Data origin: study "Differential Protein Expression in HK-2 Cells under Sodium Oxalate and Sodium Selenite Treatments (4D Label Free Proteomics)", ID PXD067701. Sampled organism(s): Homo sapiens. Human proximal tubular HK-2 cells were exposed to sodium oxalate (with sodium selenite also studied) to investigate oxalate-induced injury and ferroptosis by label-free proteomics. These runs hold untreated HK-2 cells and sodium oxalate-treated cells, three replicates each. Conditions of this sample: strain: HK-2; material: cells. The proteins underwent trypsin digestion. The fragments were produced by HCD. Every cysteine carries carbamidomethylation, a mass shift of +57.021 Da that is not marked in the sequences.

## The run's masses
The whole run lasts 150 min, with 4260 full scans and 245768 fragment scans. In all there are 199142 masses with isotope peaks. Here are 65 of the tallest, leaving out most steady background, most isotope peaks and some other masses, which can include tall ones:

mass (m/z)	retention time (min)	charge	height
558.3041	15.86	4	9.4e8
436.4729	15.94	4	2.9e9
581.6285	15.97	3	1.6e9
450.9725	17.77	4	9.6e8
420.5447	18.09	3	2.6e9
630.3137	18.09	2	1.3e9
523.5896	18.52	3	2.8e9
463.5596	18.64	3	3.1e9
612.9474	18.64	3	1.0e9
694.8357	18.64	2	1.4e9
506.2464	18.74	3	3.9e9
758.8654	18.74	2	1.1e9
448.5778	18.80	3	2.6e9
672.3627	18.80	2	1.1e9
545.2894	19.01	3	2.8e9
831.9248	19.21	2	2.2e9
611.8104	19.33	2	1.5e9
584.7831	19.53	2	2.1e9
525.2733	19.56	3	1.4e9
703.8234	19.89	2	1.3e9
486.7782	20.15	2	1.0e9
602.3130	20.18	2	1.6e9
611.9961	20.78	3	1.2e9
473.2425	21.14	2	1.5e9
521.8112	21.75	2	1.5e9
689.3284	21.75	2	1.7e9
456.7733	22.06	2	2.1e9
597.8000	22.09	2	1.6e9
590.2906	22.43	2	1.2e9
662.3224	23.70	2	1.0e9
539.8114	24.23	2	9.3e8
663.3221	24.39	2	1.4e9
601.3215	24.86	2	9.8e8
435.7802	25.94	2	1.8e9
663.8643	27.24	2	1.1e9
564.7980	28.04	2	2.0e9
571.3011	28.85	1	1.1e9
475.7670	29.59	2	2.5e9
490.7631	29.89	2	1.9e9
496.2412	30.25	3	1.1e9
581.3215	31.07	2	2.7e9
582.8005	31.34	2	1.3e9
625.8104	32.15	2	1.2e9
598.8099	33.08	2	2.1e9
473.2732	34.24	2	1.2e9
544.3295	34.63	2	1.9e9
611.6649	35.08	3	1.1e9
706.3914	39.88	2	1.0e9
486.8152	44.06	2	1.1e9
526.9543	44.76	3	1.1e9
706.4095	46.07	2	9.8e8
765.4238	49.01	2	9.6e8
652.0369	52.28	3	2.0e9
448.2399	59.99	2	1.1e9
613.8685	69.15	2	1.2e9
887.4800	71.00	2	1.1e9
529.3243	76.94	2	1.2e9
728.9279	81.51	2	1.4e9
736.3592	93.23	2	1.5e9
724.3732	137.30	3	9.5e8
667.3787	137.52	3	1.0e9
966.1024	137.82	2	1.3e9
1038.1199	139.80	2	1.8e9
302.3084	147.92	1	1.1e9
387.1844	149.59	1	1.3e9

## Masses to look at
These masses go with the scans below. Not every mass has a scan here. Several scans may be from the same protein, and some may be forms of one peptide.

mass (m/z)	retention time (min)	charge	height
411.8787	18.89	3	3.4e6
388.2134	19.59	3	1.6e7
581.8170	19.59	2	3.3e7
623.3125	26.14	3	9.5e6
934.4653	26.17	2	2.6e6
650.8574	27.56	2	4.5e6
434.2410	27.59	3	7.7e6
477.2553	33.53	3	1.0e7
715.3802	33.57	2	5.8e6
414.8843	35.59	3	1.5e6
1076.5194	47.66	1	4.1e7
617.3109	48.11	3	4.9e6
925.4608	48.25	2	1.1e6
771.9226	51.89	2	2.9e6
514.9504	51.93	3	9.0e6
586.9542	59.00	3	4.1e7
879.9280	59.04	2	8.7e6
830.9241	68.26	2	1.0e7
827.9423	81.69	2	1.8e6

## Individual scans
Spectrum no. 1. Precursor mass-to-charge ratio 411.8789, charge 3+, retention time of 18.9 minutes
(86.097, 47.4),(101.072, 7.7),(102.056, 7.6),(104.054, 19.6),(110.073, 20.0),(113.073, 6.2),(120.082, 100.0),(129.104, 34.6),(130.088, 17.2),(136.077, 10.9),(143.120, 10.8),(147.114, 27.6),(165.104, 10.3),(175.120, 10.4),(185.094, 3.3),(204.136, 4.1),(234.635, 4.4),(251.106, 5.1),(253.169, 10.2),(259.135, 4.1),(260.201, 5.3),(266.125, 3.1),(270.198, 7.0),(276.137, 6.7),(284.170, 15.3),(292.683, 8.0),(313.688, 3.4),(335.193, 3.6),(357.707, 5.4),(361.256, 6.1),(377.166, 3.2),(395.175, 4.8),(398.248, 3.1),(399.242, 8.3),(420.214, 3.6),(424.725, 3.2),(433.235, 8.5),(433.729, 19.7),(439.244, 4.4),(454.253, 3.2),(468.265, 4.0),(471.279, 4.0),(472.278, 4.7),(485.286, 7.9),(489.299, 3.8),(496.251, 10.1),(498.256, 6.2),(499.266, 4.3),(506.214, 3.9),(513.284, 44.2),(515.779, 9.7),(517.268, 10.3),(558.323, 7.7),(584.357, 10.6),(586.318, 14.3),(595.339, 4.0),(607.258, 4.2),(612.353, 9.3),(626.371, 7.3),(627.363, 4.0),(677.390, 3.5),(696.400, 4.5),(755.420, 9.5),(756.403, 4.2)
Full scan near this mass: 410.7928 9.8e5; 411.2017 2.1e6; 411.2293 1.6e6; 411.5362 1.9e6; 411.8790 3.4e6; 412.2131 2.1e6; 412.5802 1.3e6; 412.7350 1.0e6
Top candidate: NRPAFMPSEGK
Certainty: high
Source protein: Alpha-actinin-4 (ACTN4, O43707) (or a close relative)
What each peak is: 147.114 [y1]; 204.136 [y2]; 420.214 [y4]; 517.268 [y5]; 259.135 [y5^2]; 136.077 [b2^2]; 439.244 [b4]; 586.318 [b5]; 129.104 [y1-H2O]; 130.088 [y1-NH3]; 558.323 [a5]; 102.056 [E immonium]; 104.054 [M immonium]; 120.082 [F immonium]

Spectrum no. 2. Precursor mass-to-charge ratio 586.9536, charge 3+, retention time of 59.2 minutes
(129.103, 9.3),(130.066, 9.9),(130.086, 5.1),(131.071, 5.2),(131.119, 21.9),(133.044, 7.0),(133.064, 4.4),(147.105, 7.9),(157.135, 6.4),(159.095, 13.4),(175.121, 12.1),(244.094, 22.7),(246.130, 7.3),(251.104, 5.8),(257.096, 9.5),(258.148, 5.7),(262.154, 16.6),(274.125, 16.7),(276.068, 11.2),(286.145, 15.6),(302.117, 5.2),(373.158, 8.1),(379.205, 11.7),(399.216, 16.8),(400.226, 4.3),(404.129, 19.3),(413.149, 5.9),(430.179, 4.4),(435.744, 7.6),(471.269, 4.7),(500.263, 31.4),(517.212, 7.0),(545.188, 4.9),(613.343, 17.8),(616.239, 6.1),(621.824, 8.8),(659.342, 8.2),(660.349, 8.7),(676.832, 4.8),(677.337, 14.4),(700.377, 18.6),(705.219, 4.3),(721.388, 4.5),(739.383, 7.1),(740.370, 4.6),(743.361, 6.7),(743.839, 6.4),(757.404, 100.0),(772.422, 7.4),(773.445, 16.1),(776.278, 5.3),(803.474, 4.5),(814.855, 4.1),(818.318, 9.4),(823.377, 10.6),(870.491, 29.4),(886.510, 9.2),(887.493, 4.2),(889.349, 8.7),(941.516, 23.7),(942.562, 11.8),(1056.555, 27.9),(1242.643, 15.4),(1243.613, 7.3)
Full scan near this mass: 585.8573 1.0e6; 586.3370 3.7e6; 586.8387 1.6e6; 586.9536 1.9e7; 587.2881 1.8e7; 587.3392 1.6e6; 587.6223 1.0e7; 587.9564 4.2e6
Top candidate: ICDQWDALGSLTHSR
Certainty: high
Source protein: Alpha-actinin-4 (ACTN4, O43707)
What each peak is: 175.121 [y1]; 262.154 [y2]; 399.216 [y3]; 500.263 [y4]; 613.343 [y5]; 700.377 [y6]; 757.404 [y7]; 379.205 [y7^2]; 870.491 [y8]; 435.744 [y8^2]; 941.516 [y9]; 471.269 [y9^2]; 1056.555 [y10]; 1242.643 [y11]; 621.824 [y11^2]; 743.361 [y13^2]; 823.377 [y14^2]; 274.125 [b2]; 517.212 [b4]; 818.318 [b6]; 889.349 [b7]; 739.383 [y7-H2O]; 740.370 [y7-NH3]; 676.832 [y12-H2O^2]; 677.337 [y12-NH3^2]; 814.855 [y14-NH3^2]; 246.130 [a2]; 244.094 [int DQ]; 258.148 [int LGS]; 276.068 [int CD]; 302.117 [int WD]; 373.158 [int WDA]; 404.129 [int CDQ]; 430.179 [int DQW]; 133.044 [C(cam) immonium]; 159.095 [W immonium]

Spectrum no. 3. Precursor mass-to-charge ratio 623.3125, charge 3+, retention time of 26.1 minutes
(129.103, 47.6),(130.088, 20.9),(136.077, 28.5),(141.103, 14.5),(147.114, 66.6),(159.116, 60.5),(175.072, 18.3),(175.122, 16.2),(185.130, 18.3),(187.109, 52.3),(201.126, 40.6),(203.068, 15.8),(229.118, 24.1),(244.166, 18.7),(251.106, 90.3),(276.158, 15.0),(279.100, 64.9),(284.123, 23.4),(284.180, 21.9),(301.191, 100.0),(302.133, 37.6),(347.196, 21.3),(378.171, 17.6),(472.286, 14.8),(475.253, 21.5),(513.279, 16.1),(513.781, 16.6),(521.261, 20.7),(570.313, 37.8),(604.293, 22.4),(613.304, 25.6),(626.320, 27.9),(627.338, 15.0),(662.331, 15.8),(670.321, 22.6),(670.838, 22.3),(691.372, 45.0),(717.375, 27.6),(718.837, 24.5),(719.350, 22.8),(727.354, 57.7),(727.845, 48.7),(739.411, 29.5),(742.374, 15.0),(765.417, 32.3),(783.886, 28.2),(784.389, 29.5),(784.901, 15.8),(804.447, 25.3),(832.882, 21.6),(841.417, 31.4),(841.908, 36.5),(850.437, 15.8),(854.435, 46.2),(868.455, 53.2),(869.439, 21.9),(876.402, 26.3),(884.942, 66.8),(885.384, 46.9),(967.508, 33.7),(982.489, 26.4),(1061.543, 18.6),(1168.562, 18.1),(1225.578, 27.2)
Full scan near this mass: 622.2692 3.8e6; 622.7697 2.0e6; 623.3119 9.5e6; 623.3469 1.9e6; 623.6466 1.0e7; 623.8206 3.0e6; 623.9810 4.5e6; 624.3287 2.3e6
Top candidate: VSDINNGWQHLEQAEK
Certainty: high
Source protein: Alpha-actinin-4 (ACTN4, O43707)
What each peak is: 147.114 [y1]; 276.158 [y2]; 347.196 [y3]; 475.253 [y4]; 604.293 [y5]; 717.375 [y6]; 854.435 [y7]; 982.489 [y8]; 1168.562 [y9]; 1225.578 [y10]; 613.304 [y10^2]; 670.321 [y11^2]; 727.354 [y12^2]; 783.886 [y13^2]; 187.109 [b2]; 302.133 [b3]; 129.103 [y1-H2O]; 130.088 [y1-NH3]; 718.837 [y12-NH3^2]; 832.882 [y14-NH3^2]; 876.402 [y15-NH3^2]; 284.123 [b3-H2O]; 159.116 [a2]; 784.389 [y13^2 M+1]

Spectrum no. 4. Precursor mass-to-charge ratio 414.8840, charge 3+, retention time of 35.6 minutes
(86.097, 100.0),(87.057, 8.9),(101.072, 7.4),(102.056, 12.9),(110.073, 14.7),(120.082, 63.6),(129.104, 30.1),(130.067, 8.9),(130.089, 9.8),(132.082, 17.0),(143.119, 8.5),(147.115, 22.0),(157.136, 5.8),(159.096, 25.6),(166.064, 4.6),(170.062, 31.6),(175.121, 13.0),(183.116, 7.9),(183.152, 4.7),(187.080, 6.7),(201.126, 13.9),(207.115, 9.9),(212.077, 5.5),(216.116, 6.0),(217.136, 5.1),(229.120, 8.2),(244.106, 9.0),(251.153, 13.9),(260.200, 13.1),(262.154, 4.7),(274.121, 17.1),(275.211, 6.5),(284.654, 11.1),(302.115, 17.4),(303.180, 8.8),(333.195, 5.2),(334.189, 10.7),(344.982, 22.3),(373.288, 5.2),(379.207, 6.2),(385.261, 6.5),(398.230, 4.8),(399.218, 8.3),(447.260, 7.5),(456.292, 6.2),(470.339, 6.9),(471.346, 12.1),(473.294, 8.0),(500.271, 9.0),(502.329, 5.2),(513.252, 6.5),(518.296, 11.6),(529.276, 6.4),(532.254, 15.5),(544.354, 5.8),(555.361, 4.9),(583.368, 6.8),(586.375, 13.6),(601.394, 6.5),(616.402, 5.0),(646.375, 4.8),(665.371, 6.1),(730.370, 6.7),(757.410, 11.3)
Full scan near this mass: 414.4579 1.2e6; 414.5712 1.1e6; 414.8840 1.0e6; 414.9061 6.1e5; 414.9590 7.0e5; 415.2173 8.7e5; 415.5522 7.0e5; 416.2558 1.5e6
Against scan 2, this peptide measures about 516.21 Da lighter. Shared peaks include that scan's y1, y2, y3, y4, y7 and y7^2. Shifted by that mass: that scan's b6 to 302.115 (b2 here).
Top candidate: WDALGSLTHSR
Certainty: medium
Source protein: Alpha-actinin-4 (ACTN4, O43707), if the peptide is right
What each peak is: 175.121 [y1]; 262.154 [y2]; 399.218 [y3]; 500.271 [y4]; 757.410 [y7]; 379.207 [y7^2]; 302.115 [b2]; 274.121 [a2]; 86.097 [L/I immonium]; 110.073 [H immonium]; 159.096 [W immonium]

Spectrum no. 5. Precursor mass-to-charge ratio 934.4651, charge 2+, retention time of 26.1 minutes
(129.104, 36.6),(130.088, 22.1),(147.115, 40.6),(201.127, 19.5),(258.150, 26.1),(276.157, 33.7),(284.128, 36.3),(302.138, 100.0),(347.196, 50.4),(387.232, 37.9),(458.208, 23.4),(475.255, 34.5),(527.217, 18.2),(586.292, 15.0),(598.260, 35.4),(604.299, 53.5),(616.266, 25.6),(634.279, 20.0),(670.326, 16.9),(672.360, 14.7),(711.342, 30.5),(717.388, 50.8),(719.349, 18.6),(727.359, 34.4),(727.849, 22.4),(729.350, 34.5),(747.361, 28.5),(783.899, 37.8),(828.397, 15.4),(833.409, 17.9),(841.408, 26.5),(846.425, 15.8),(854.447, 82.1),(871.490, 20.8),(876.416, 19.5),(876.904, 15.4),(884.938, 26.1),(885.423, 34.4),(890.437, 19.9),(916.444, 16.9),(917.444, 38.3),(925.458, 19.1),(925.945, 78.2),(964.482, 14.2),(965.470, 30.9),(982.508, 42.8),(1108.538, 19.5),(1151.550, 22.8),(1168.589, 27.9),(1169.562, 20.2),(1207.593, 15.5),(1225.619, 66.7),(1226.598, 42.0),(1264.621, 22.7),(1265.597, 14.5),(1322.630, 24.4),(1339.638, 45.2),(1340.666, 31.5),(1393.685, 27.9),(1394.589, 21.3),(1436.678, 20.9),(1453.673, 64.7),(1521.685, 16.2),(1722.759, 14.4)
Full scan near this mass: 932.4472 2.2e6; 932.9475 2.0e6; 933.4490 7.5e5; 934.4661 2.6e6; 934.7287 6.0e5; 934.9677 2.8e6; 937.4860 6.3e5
Same neutral mass as scan 3, in a different charge state and at about the same time. The peaks in common include scan 3's y4, y5, y6, y7, y8, y11^2, y12^2 and y13^2.
Top candidate: VSDINNGWQHLEQAEK
Certainty: high
Source protein: Alpha-actinin-4 (ACTN4, O43707)
What each peak is: 147.115 [y1]; 276.157 [y2]; 347.196 [y3]; 475.255 [y4]; 604.299 [y5]; 717.388 [y6]; 854.447 [y7]; 982.508 [y8]; 1168.589 [y9]; 1225.619 [y10]; 1339.638 [y11]; 670.326 [y11^2]; 1453.673 [y12]; 727.359 [y12^2]; 783.899 [y13^2]; 841.408 [y14^2]; 884.938 [y15^2]; 302.138 [b3]; 1264.621 [b11]; 1393.685 [b12]; 129.104 [y1-H2O]; 130.088 [y1-NH3]; 258.150 [y2-H2O]; 586.292 [y5-H2O]; 964.482 [y8-H2O]; 965.470 [y8-NH3]; 1151.550 [y9-NH3]; 1207.593 [y10-H2O]; 1322.630 [y11-NH3]; 1436.678 [y12-NH3]; 876.416 [y15-NH3^2]; 284.128 [b3-H2O]; 925.458 [parent-H2O^2]; 925.945 [parent-NH3^2]

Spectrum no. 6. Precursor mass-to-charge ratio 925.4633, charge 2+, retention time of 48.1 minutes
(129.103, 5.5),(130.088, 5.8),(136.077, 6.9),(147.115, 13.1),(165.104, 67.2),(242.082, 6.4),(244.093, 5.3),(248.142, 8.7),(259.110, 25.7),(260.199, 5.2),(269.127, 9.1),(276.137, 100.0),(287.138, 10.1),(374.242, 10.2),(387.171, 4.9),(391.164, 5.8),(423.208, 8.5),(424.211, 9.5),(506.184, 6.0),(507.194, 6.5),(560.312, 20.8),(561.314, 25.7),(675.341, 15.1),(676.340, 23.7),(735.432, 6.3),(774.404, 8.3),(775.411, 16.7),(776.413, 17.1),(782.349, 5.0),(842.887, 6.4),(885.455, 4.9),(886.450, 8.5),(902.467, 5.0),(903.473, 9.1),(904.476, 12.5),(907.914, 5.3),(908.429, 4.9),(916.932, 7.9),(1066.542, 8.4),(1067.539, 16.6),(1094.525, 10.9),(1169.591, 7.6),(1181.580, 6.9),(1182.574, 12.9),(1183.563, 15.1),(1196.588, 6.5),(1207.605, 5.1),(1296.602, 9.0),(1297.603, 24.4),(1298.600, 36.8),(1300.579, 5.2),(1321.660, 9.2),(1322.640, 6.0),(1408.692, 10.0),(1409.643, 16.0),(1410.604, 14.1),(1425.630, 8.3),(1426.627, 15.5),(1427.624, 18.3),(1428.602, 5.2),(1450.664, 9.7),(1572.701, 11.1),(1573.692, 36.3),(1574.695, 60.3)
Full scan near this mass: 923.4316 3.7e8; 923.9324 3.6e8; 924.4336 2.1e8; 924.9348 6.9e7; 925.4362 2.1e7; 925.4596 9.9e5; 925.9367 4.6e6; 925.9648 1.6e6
Top candidate: GTQIENIDEDFRDGLK
Certainty: fairly high
Source protein: Alpha-actinin-4 (ACTN4, O43707)
What each peak is: 147.115 [y1]; 260.199 [y2]; 1094.525 [y9]; 1207.605 [y10]; 1321.660 [y11]; 287.138 [b3]; 129.103 [y1-H2O]; 130.088 [y1-NH3]; 269.127 [b3-H2O]; 1572.701 [b14-H2O]; 1573.692 [b14-NH3]; 1574.695 [b14-NH3 M+1]

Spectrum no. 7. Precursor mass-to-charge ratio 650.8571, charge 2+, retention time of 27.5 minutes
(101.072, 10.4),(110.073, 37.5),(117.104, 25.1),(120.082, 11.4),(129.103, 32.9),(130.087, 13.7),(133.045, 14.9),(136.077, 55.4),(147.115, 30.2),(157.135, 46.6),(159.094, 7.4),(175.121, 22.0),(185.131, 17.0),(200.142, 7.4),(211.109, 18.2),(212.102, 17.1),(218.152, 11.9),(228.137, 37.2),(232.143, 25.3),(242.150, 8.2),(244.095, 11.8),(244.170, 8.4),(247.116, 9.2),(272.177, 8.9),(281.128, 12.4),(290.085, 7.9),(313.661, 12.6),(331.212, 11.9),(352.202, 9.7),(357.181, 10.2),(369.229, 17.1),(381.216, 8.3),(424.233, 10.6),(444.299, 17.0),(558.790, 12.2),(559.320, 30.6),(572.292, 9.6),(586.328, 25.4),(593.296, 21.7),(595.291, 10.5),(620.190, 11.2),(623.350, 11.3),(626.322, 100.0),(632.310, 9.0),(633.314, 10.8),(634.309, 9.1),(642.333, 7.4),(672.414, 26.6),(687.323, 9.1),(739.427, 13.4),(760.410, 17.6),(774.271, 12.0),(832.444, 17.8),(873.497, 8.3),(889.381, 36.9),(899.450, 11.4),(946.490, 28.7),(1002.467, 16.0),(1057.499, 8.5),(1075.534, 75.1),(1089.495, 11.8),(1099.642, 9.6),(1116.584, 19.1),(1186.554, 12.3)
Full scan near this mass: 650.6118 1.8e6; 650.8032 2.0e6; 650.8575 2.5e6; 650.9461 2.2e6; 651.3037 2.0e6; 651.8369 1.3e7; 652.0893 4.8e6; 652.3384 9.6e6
Top candidate: AIDQLHLEYAK
Certainty: high
Source protein: Alpha-actinin-4 (ACTN4, O43707)
What each peak is: 147.115 [y1]; 218.152 [y2]; 381.216 [y3]; 623.350 [y5]; 760.410 [y6]; 873.497 [y7]; 1116.584 [y9]; 558.790 [y9^2]; 185.131 [b2]; 129.103 [y1-H2O]; 130.087 [y1-NH3]; 200.142 [y2-H2O]; 157.135 [a2]; 357.181 [int IDQ]; 101.072 [Q immonium]; 110.073 [H immonium]; 136.077 [Y immonium]

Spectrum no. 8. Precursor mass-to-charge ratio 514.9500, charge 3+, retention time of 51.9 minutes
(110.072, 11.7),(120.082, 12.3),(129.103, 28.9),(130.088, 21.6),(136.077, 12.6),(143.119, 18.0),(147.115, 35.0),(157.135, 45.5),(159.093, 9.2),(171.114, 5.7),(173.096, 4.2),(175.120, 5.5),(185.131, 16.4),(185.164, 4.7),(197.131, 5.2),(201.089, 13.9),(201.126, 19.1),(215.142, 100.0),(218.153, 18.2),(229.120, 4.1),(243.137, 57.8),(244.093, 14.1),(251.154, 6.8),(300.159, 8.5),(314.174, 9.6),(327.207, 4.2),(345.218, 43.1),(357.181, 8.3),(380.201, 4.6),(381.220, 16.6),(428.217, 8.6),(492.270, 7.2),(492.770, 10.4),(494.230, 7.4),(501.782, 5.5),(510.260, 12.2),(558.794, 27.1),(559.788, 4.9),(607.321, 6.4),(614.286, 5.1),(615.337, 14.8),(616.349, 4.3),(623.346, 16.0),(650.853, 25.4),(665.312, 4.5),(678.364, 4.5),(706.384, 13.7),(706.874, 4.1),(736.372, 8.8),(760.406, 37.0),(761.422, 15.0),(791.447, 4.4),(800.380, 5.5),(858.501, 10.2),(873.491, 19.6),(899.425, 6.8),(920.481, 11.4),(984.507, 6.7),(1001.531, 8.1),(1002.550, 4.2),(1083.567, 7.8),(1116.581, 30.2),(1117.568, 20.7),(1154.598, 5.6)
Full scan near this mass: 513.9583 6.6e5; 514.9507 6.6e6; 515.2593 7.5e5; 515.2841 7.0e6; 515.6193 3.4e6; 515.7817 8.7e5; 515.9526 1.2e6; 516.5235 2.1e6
Against scan 7, this peptide measures about 242.13 Da heavier. Recurring here: that scan's y1, y2, y3, y5, y6, y7, y9 and y9^2.
Top candidate: LEAIDQLHLEYAK
Certainty: high
Source protein: Alpha-actinin-4 (ACTN4, O43707)
What each peak is: 147.115 [y1]; 218.153 [y2]; 381.220 [y3]; 510.260 [y4]; 623.346 [y5]; 760.406 [y6]; 873.491 [y7]; 1116.581 [y9]; 558.794 [y9^2]; 615.337 [y10^2]; 650.853 [y11^2]; 243.137 [b2]; 314.174 [b3]; 129.103 [y1-H2O]; 130.088 [y1-NH3]; 201.126 [y2-NH3]; 492.270 [y8-H2O^2]; 492.770 [y8-NH3^2]; 215.142 [a2]; 157.135 [int AI-CO]; 185.131 [int AI]; 201.089 [int EA]; 229.120 [int ID]; 244.093 [int DQ]; 251.154 [int LH]; 300.159 [int AID]; 357.181 [int IDQ]; 428.217 [int AIDQ]; 110.072 [H immonium]; 136.077 [Y immonium]

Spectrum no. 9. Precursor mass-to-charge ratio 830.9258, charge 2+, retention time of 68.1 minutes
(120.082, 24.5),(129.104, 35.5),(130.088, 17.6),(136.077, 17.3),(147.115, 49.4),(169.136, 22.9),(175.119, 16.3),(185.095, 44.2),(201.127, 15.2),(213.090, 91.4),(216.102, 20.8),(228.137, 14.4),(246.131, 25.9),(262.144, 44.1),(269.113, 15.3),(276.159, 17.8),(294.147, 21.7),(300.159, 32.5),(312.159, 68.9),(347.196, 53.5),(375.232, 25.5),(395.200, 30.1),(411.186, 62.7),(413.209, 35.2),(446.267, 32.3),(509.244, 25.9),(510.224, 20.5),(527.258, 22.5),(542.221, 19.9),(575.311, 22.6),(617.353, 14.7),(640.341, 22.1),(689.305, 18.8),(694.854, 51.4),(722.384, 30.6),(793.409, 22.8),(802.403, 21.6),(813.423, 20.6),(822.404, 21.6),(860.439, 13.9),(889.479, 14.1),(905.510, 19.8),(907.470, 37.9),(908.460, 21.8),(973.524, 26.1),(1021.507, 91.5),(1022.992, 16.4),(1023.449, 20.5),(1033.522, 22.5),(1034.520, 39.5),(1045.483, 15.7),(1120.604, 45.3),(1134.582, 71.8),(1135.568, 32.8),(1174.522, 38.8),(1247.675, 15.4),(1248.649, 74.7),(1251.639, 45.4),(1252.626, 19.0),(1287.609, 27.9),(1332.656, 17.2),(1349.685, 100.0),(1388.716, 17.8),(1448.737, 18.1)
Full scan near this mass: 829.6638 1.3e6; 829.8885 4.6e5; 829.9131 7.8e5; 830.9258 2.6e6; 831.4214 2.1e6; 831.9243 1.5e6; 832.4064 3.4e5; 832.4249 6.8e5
Top candidate: DPVTNLNNAFEVAEK
Certainty: high
Source protein: Alpha-actinin-4 (ACTN4, O43707)
What each peak is: 147.115 [y1]; 276.159 [y2]; 347.196 [y3]; 446.267 [y4]; 575.311 [y5]; 722.384 [y6]; 907.470 [y8]; 1021.507 [y9]; 1134.582 [y10]; 1248.649 [y11]; 1349.685 [y12]; 213.090 [b2]; 312.159 [b3]; 413.209 [b4]; 527.258 [b5]; 640.341 [b6]; 129.104 [y1-H2O]; 130.088 [y1-NH3]; 1332.656 [y12-NH3]; 294.147 [b3-H2O]; 395.200 [b4-H2O]; 509.244 [b5-H2O]; 510.224 [b5-NH3]; 185.095 [a2]; 822.404 [parent-NH3^2]; 201.127 [int VT]; 216.102 [int TN]; 228.137 [int NL]; 300.159 [int EVA]; 120.082 [F immonium]

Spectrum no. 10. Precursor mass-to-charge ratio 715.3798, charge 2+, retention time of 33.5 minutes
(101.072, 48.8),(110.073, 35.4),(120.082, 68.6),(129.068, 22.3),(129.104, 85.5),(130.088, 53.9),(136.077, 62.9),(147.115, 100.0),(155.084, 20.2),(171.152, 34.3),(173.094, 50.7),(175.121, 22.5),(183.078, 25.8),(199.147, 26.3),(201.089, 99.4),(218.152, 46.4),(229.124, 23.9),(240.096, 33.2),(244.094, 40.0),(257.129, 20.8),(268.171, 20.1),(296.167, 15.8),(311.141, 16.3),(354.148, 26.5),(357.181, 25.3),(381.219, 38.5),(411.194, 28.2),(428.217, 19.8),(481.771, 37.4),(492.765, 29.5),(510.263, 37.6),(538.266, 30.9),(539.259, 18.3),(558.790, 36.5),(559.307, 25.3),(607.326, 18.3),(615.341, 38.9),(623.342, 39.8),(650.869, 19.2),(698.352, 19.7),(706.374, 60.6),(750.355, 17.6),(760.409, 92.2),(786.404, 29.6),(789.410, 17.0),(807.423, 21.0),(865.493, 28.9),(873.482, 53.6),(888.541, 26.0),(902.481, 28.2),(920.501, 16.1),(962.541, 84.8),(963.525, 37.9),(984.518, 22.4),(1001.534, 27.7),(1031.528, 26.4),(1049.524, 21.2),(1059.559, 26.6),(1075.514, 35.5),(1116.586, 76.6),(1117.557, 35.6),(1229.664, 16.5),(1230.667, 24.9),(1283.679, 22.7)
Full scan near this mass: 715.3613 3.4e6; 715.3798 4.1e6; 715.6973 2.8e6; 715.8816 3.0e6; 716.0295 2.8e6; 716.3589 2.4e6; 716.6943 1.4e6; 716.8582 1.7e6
Relative to scan 8, the neutral mass is about 113.08 Da lighter. Shared peaks include that scan's y3, y4, y5, y6, y7, y9, y9^2 and y10^2. Shifted by that mass: scan 8's b3 to 201.089 (b2 here).
Top candidate: EAIDQLHLEYAK
Certainty: high
Source protein: Alpha-actinin-4 (ACTN4, O43707)
What each peak is: 147.115 [y1]; 218.152 [y2]; 381.219 [y3]; 510.263 [y4]; 623.342 [y5]; 760.409 [y6]; 873.482 [y7]; 1001.534 [y8]; 1116.586 [y9]; 558.790 [y9^2]; 1229.664 [y10]; 615.341 [y10^2]; 201.089 [b2]; 807.423 [b7]; 920.501 [b8]; 1049.524 [b9]; 129.104 [y1-H2O]; 130.088 [y1-NH3]; 984.518 [y8-NH3]; 492.765 [y8-NH3^2]; 1283.679 [y11-NH3]; 183.078 [b2-H2O]; 296.167 [b3-H2O]; 411.194 [b4-H2O]; 539.259 [b5-H2O]; 789.410 [b7-H2O]; 902.481 [b8-H2O]; 1031.528 [b9-H2O]; 173.094 [a2]; 706.374 [parent-H2O^2]; 244.094 [int DQ]; 357.181 [int IDQ]; 428.217 [int AIDQ]; 101.072 [Q immonium]; 110.073 [H immonium]; 136.077 [Y immonium]; 1230.667 [y10 M+1]

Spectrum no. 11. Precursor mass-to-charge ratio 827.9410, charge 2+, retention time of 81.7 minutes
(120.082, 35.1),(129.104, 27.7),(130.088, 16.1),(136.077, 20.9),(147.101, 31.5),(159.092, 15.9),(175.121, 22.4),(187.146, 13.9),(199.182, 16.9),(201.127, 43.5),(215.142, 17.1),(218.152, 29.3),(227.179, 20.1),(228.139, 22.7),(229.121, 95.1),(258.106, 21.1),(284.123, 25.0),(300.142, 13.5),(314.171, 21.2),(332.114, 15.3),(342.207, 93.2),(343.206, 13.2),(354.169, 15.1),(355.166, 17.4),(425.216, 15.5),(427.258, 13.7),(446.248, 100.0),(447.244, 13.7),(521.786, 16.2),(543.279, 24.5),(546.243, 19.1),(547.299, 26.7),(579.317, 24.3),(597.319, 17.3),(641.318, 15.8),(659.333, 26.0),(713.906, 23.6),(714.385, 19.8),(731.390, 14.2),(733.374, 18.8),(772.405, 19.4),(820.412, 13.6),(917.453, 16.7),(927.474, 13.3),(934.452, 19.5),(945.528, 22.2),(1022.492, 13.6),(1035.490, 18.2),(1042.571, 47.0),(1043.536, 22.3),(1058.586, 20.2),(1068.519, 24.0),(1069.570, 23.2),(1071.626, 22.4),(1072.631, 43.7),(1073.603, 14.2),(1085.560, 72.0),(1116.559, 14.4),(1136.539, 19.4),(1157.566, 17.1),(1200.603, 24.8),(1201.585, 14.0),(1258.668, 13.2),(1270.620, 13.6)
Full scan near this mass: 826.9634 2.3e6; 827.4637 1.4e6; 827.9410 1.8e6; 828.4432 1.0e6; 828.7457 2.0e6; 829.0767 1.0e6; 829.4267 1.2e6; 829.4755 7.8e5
Top candidate: DLLLDPAWEK[+43.0058]QQR
Certainty: fairly high
Source protein: Alpha-actinin-4 (ACTN4, O43707) (or a close relative)
What each peak is: 175.121 [y1]; 731.390 [y5]; 1085.560 [y8]; 543.279 [y8^2]; 229.121 [b2]; 342.207 [b3]; 201.127 [a2]; 159.092 [W immonium]

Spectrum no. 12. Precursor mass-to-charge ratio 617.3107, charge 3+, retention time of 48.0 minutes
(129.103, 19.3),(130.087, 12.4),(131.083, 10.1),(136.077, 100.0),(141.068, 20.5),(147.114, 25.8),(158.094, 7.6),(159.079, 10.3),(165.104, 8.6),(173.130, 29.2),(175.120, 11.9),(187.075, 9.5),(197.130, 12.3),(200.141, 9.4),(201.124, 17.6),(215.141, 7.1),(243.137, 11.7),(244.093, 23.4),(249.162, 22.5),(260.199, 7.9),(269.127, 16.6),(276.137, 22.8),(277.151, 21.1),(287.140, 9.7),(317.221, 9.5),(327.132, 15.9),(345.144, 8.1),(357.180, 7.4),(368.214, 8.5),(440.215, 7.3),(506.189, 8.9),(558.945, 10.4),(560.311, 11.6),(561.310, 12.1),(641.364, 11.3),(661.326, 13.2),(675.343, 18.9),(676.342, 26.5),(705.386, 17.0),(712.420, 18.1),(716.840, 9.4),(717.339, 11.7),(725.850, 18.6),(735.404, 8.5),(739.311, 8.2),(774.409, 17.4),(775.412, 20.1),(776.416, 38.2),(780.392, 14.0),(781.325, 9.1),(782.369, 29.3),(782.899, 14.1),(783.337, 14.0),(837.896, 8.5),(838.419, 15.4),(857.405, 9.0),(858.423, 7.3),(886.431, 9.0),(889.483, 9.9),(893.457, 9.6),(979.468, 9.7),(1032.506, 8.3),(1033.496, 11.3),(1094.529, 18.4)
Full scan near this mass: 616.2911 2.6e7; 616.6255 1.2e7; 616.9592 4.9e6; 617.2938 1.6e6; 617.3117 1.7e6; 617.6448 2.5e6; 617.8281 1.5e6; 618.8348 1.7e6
The same neutral mass as scan 6, at another charge and at about the same time. Recurring here: that scan's b3, y1, y2 and y9.
Top candidate: GTQIENIDEDFRDGLK
Certainty: high
Source protein: Alpha-actinin-4 (ACTN4, O43707)
What each peak is: 147.114 [y1]; 260.199 [y2]; 317.221 [y3]; 368.214 [y6^2]; 1094.529 [y9]; 661.326 [y11^2]; 725.850 [y12^2]; 159.079 [b2]; 287.140 [b3]; 129.103 [y1-H2O]; 130.087 [y1-NH3]; 716.840 [y12-H2O^2]; 717.339 [y12-NH3^2]; 837.896 [y14-NH3^2]; 141.068 [b2-H2O]; 269.127 [b3-H2O]; 131.083 [a2]; 357.180 [int IEN]

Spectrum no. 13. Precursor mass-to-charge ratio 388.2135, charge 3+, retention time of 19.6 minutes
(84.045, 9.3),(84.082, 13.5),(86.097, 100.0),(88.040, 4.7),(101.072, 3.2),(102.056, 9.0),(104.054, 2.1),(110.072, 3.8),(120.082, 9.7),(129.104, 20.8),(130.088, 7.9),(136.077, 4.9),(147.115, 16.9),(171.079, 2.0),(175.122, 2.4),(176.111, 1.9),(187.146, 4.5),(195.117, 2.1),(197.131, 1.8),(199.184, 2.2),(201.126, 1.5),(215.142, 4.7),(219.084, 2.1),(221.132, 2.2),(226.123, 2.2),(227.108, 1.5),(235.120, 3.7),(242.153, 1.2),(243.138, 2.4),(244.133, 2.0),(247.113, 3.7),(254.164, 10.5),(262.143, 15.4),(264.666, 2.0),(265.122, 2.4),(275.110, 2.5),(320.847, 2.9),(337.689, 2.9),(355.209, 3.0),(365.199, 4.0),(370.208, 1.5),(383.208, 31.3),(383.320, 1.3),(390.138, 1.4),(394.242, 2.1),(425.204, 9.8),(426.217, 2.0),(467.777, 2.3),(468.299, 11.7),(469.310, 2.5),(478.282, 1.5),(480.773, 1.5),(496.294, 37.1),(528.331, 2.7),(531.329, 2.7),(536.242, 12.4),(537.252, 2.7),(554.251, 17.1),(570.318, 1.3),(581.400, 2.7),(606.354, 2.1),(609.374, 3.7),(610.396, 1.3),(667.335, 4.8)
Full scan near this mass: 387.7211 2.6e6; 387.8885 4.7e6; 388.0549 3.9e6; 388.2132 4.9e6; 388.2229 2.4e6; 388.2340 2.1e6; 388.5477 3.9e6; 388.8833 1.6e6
Top candidate: RPELIEYDK
Certainty: high
Source protein: Alpha-actinin-4 (ACTN4, O43707)
What each peak is: 147.115 [y1]; 262.143 [y2]; 425.204 [y3]; 554.251 [y4]; 667.335 [y5]; 254.164 [b2]; 383.208 [b3]; 496.294 [b4]; 609.374 [b5]; 129.104 [y1-H2O]; 130.088 [y1-NH3]; 244.133 [y2-H2O]; 536.242 [y4-H2O]; 365.199 [b3-H2O]; 478.282 [b4-H2O]; 355.209 [a3]; 468.299 [a4]; 215.142 [int EL-CO]; 243.138 [int EL]; 84.045 [E-H2O immonium]; 84.082 [K-NH3 immonium]; 86.097 [L/I immonium]; 88.040 [D immonium]; 102.056 [E immonium]; 136.077 [Y immonium]

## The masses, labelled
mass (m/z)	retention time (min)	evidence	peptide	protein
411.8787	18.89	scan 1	NRPAFMPSEGK	ACTN4 (or a close relative)
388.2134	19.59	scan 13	RPELIEYDK	ACTN4
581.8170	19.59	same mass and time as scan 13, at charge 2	RPELIEYDK	ACTN4
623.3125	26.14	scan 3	VSDINNGWQHLEQAEK	ACTN4
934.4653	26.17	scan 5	VSDINNGWQHLEQAEK	ACTN4
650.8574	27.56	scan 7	AIDQLHLEYAK	ACTN4
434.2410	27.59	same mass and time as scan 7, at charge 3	AIDQLHLEYAK	ACTN4
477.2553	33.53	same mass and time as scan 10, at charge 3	EAIDQLHLEYAK	ACTN4
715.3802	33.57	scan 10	EAIDQLHLEYAK	ACTN4
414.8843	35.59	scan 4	WDALGSLTHSR (uncertain)	ACTN4, if the peptide is right
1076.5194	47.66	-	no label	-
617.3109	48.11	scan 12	GTQIENIDEDFRDGLK	ACTN4
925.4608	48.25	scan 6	GTQIENIDEDFRDGLK	ACTN4
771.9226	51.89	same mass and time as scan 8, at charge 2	LEAIDQLHLEYAK	ACTN4
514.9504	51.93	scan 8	LEAIDQLHLEYAK	ACTN4
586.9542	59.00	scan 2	ICDQWDALGSLTHSR	ACTN4
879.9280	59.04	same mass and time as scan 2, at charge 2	ICDQWDALGSLTHSR	ACTN4
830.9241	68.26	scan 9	DPVTNLNNAFEVAEK	ACTN4
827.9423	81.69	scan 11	DLLLDPAWEK[+43.0058]QQR	ACTN4 (or a close relative)

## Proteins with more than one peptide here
- Scans 1, 2, 3, 5, 6, 7, 8, 9, 10, 11, 12 and 13: 10 peptides of Alpha-actinin-4 (ACTN4, O43707). These scans cover residues 41-53, 68-83, 206-214, 219-233, 368-378, 380-395, 498-512 and 523-535 of its 911 residues. 2 of the peptides could also come from a close relative. Scan 4 may belong here too.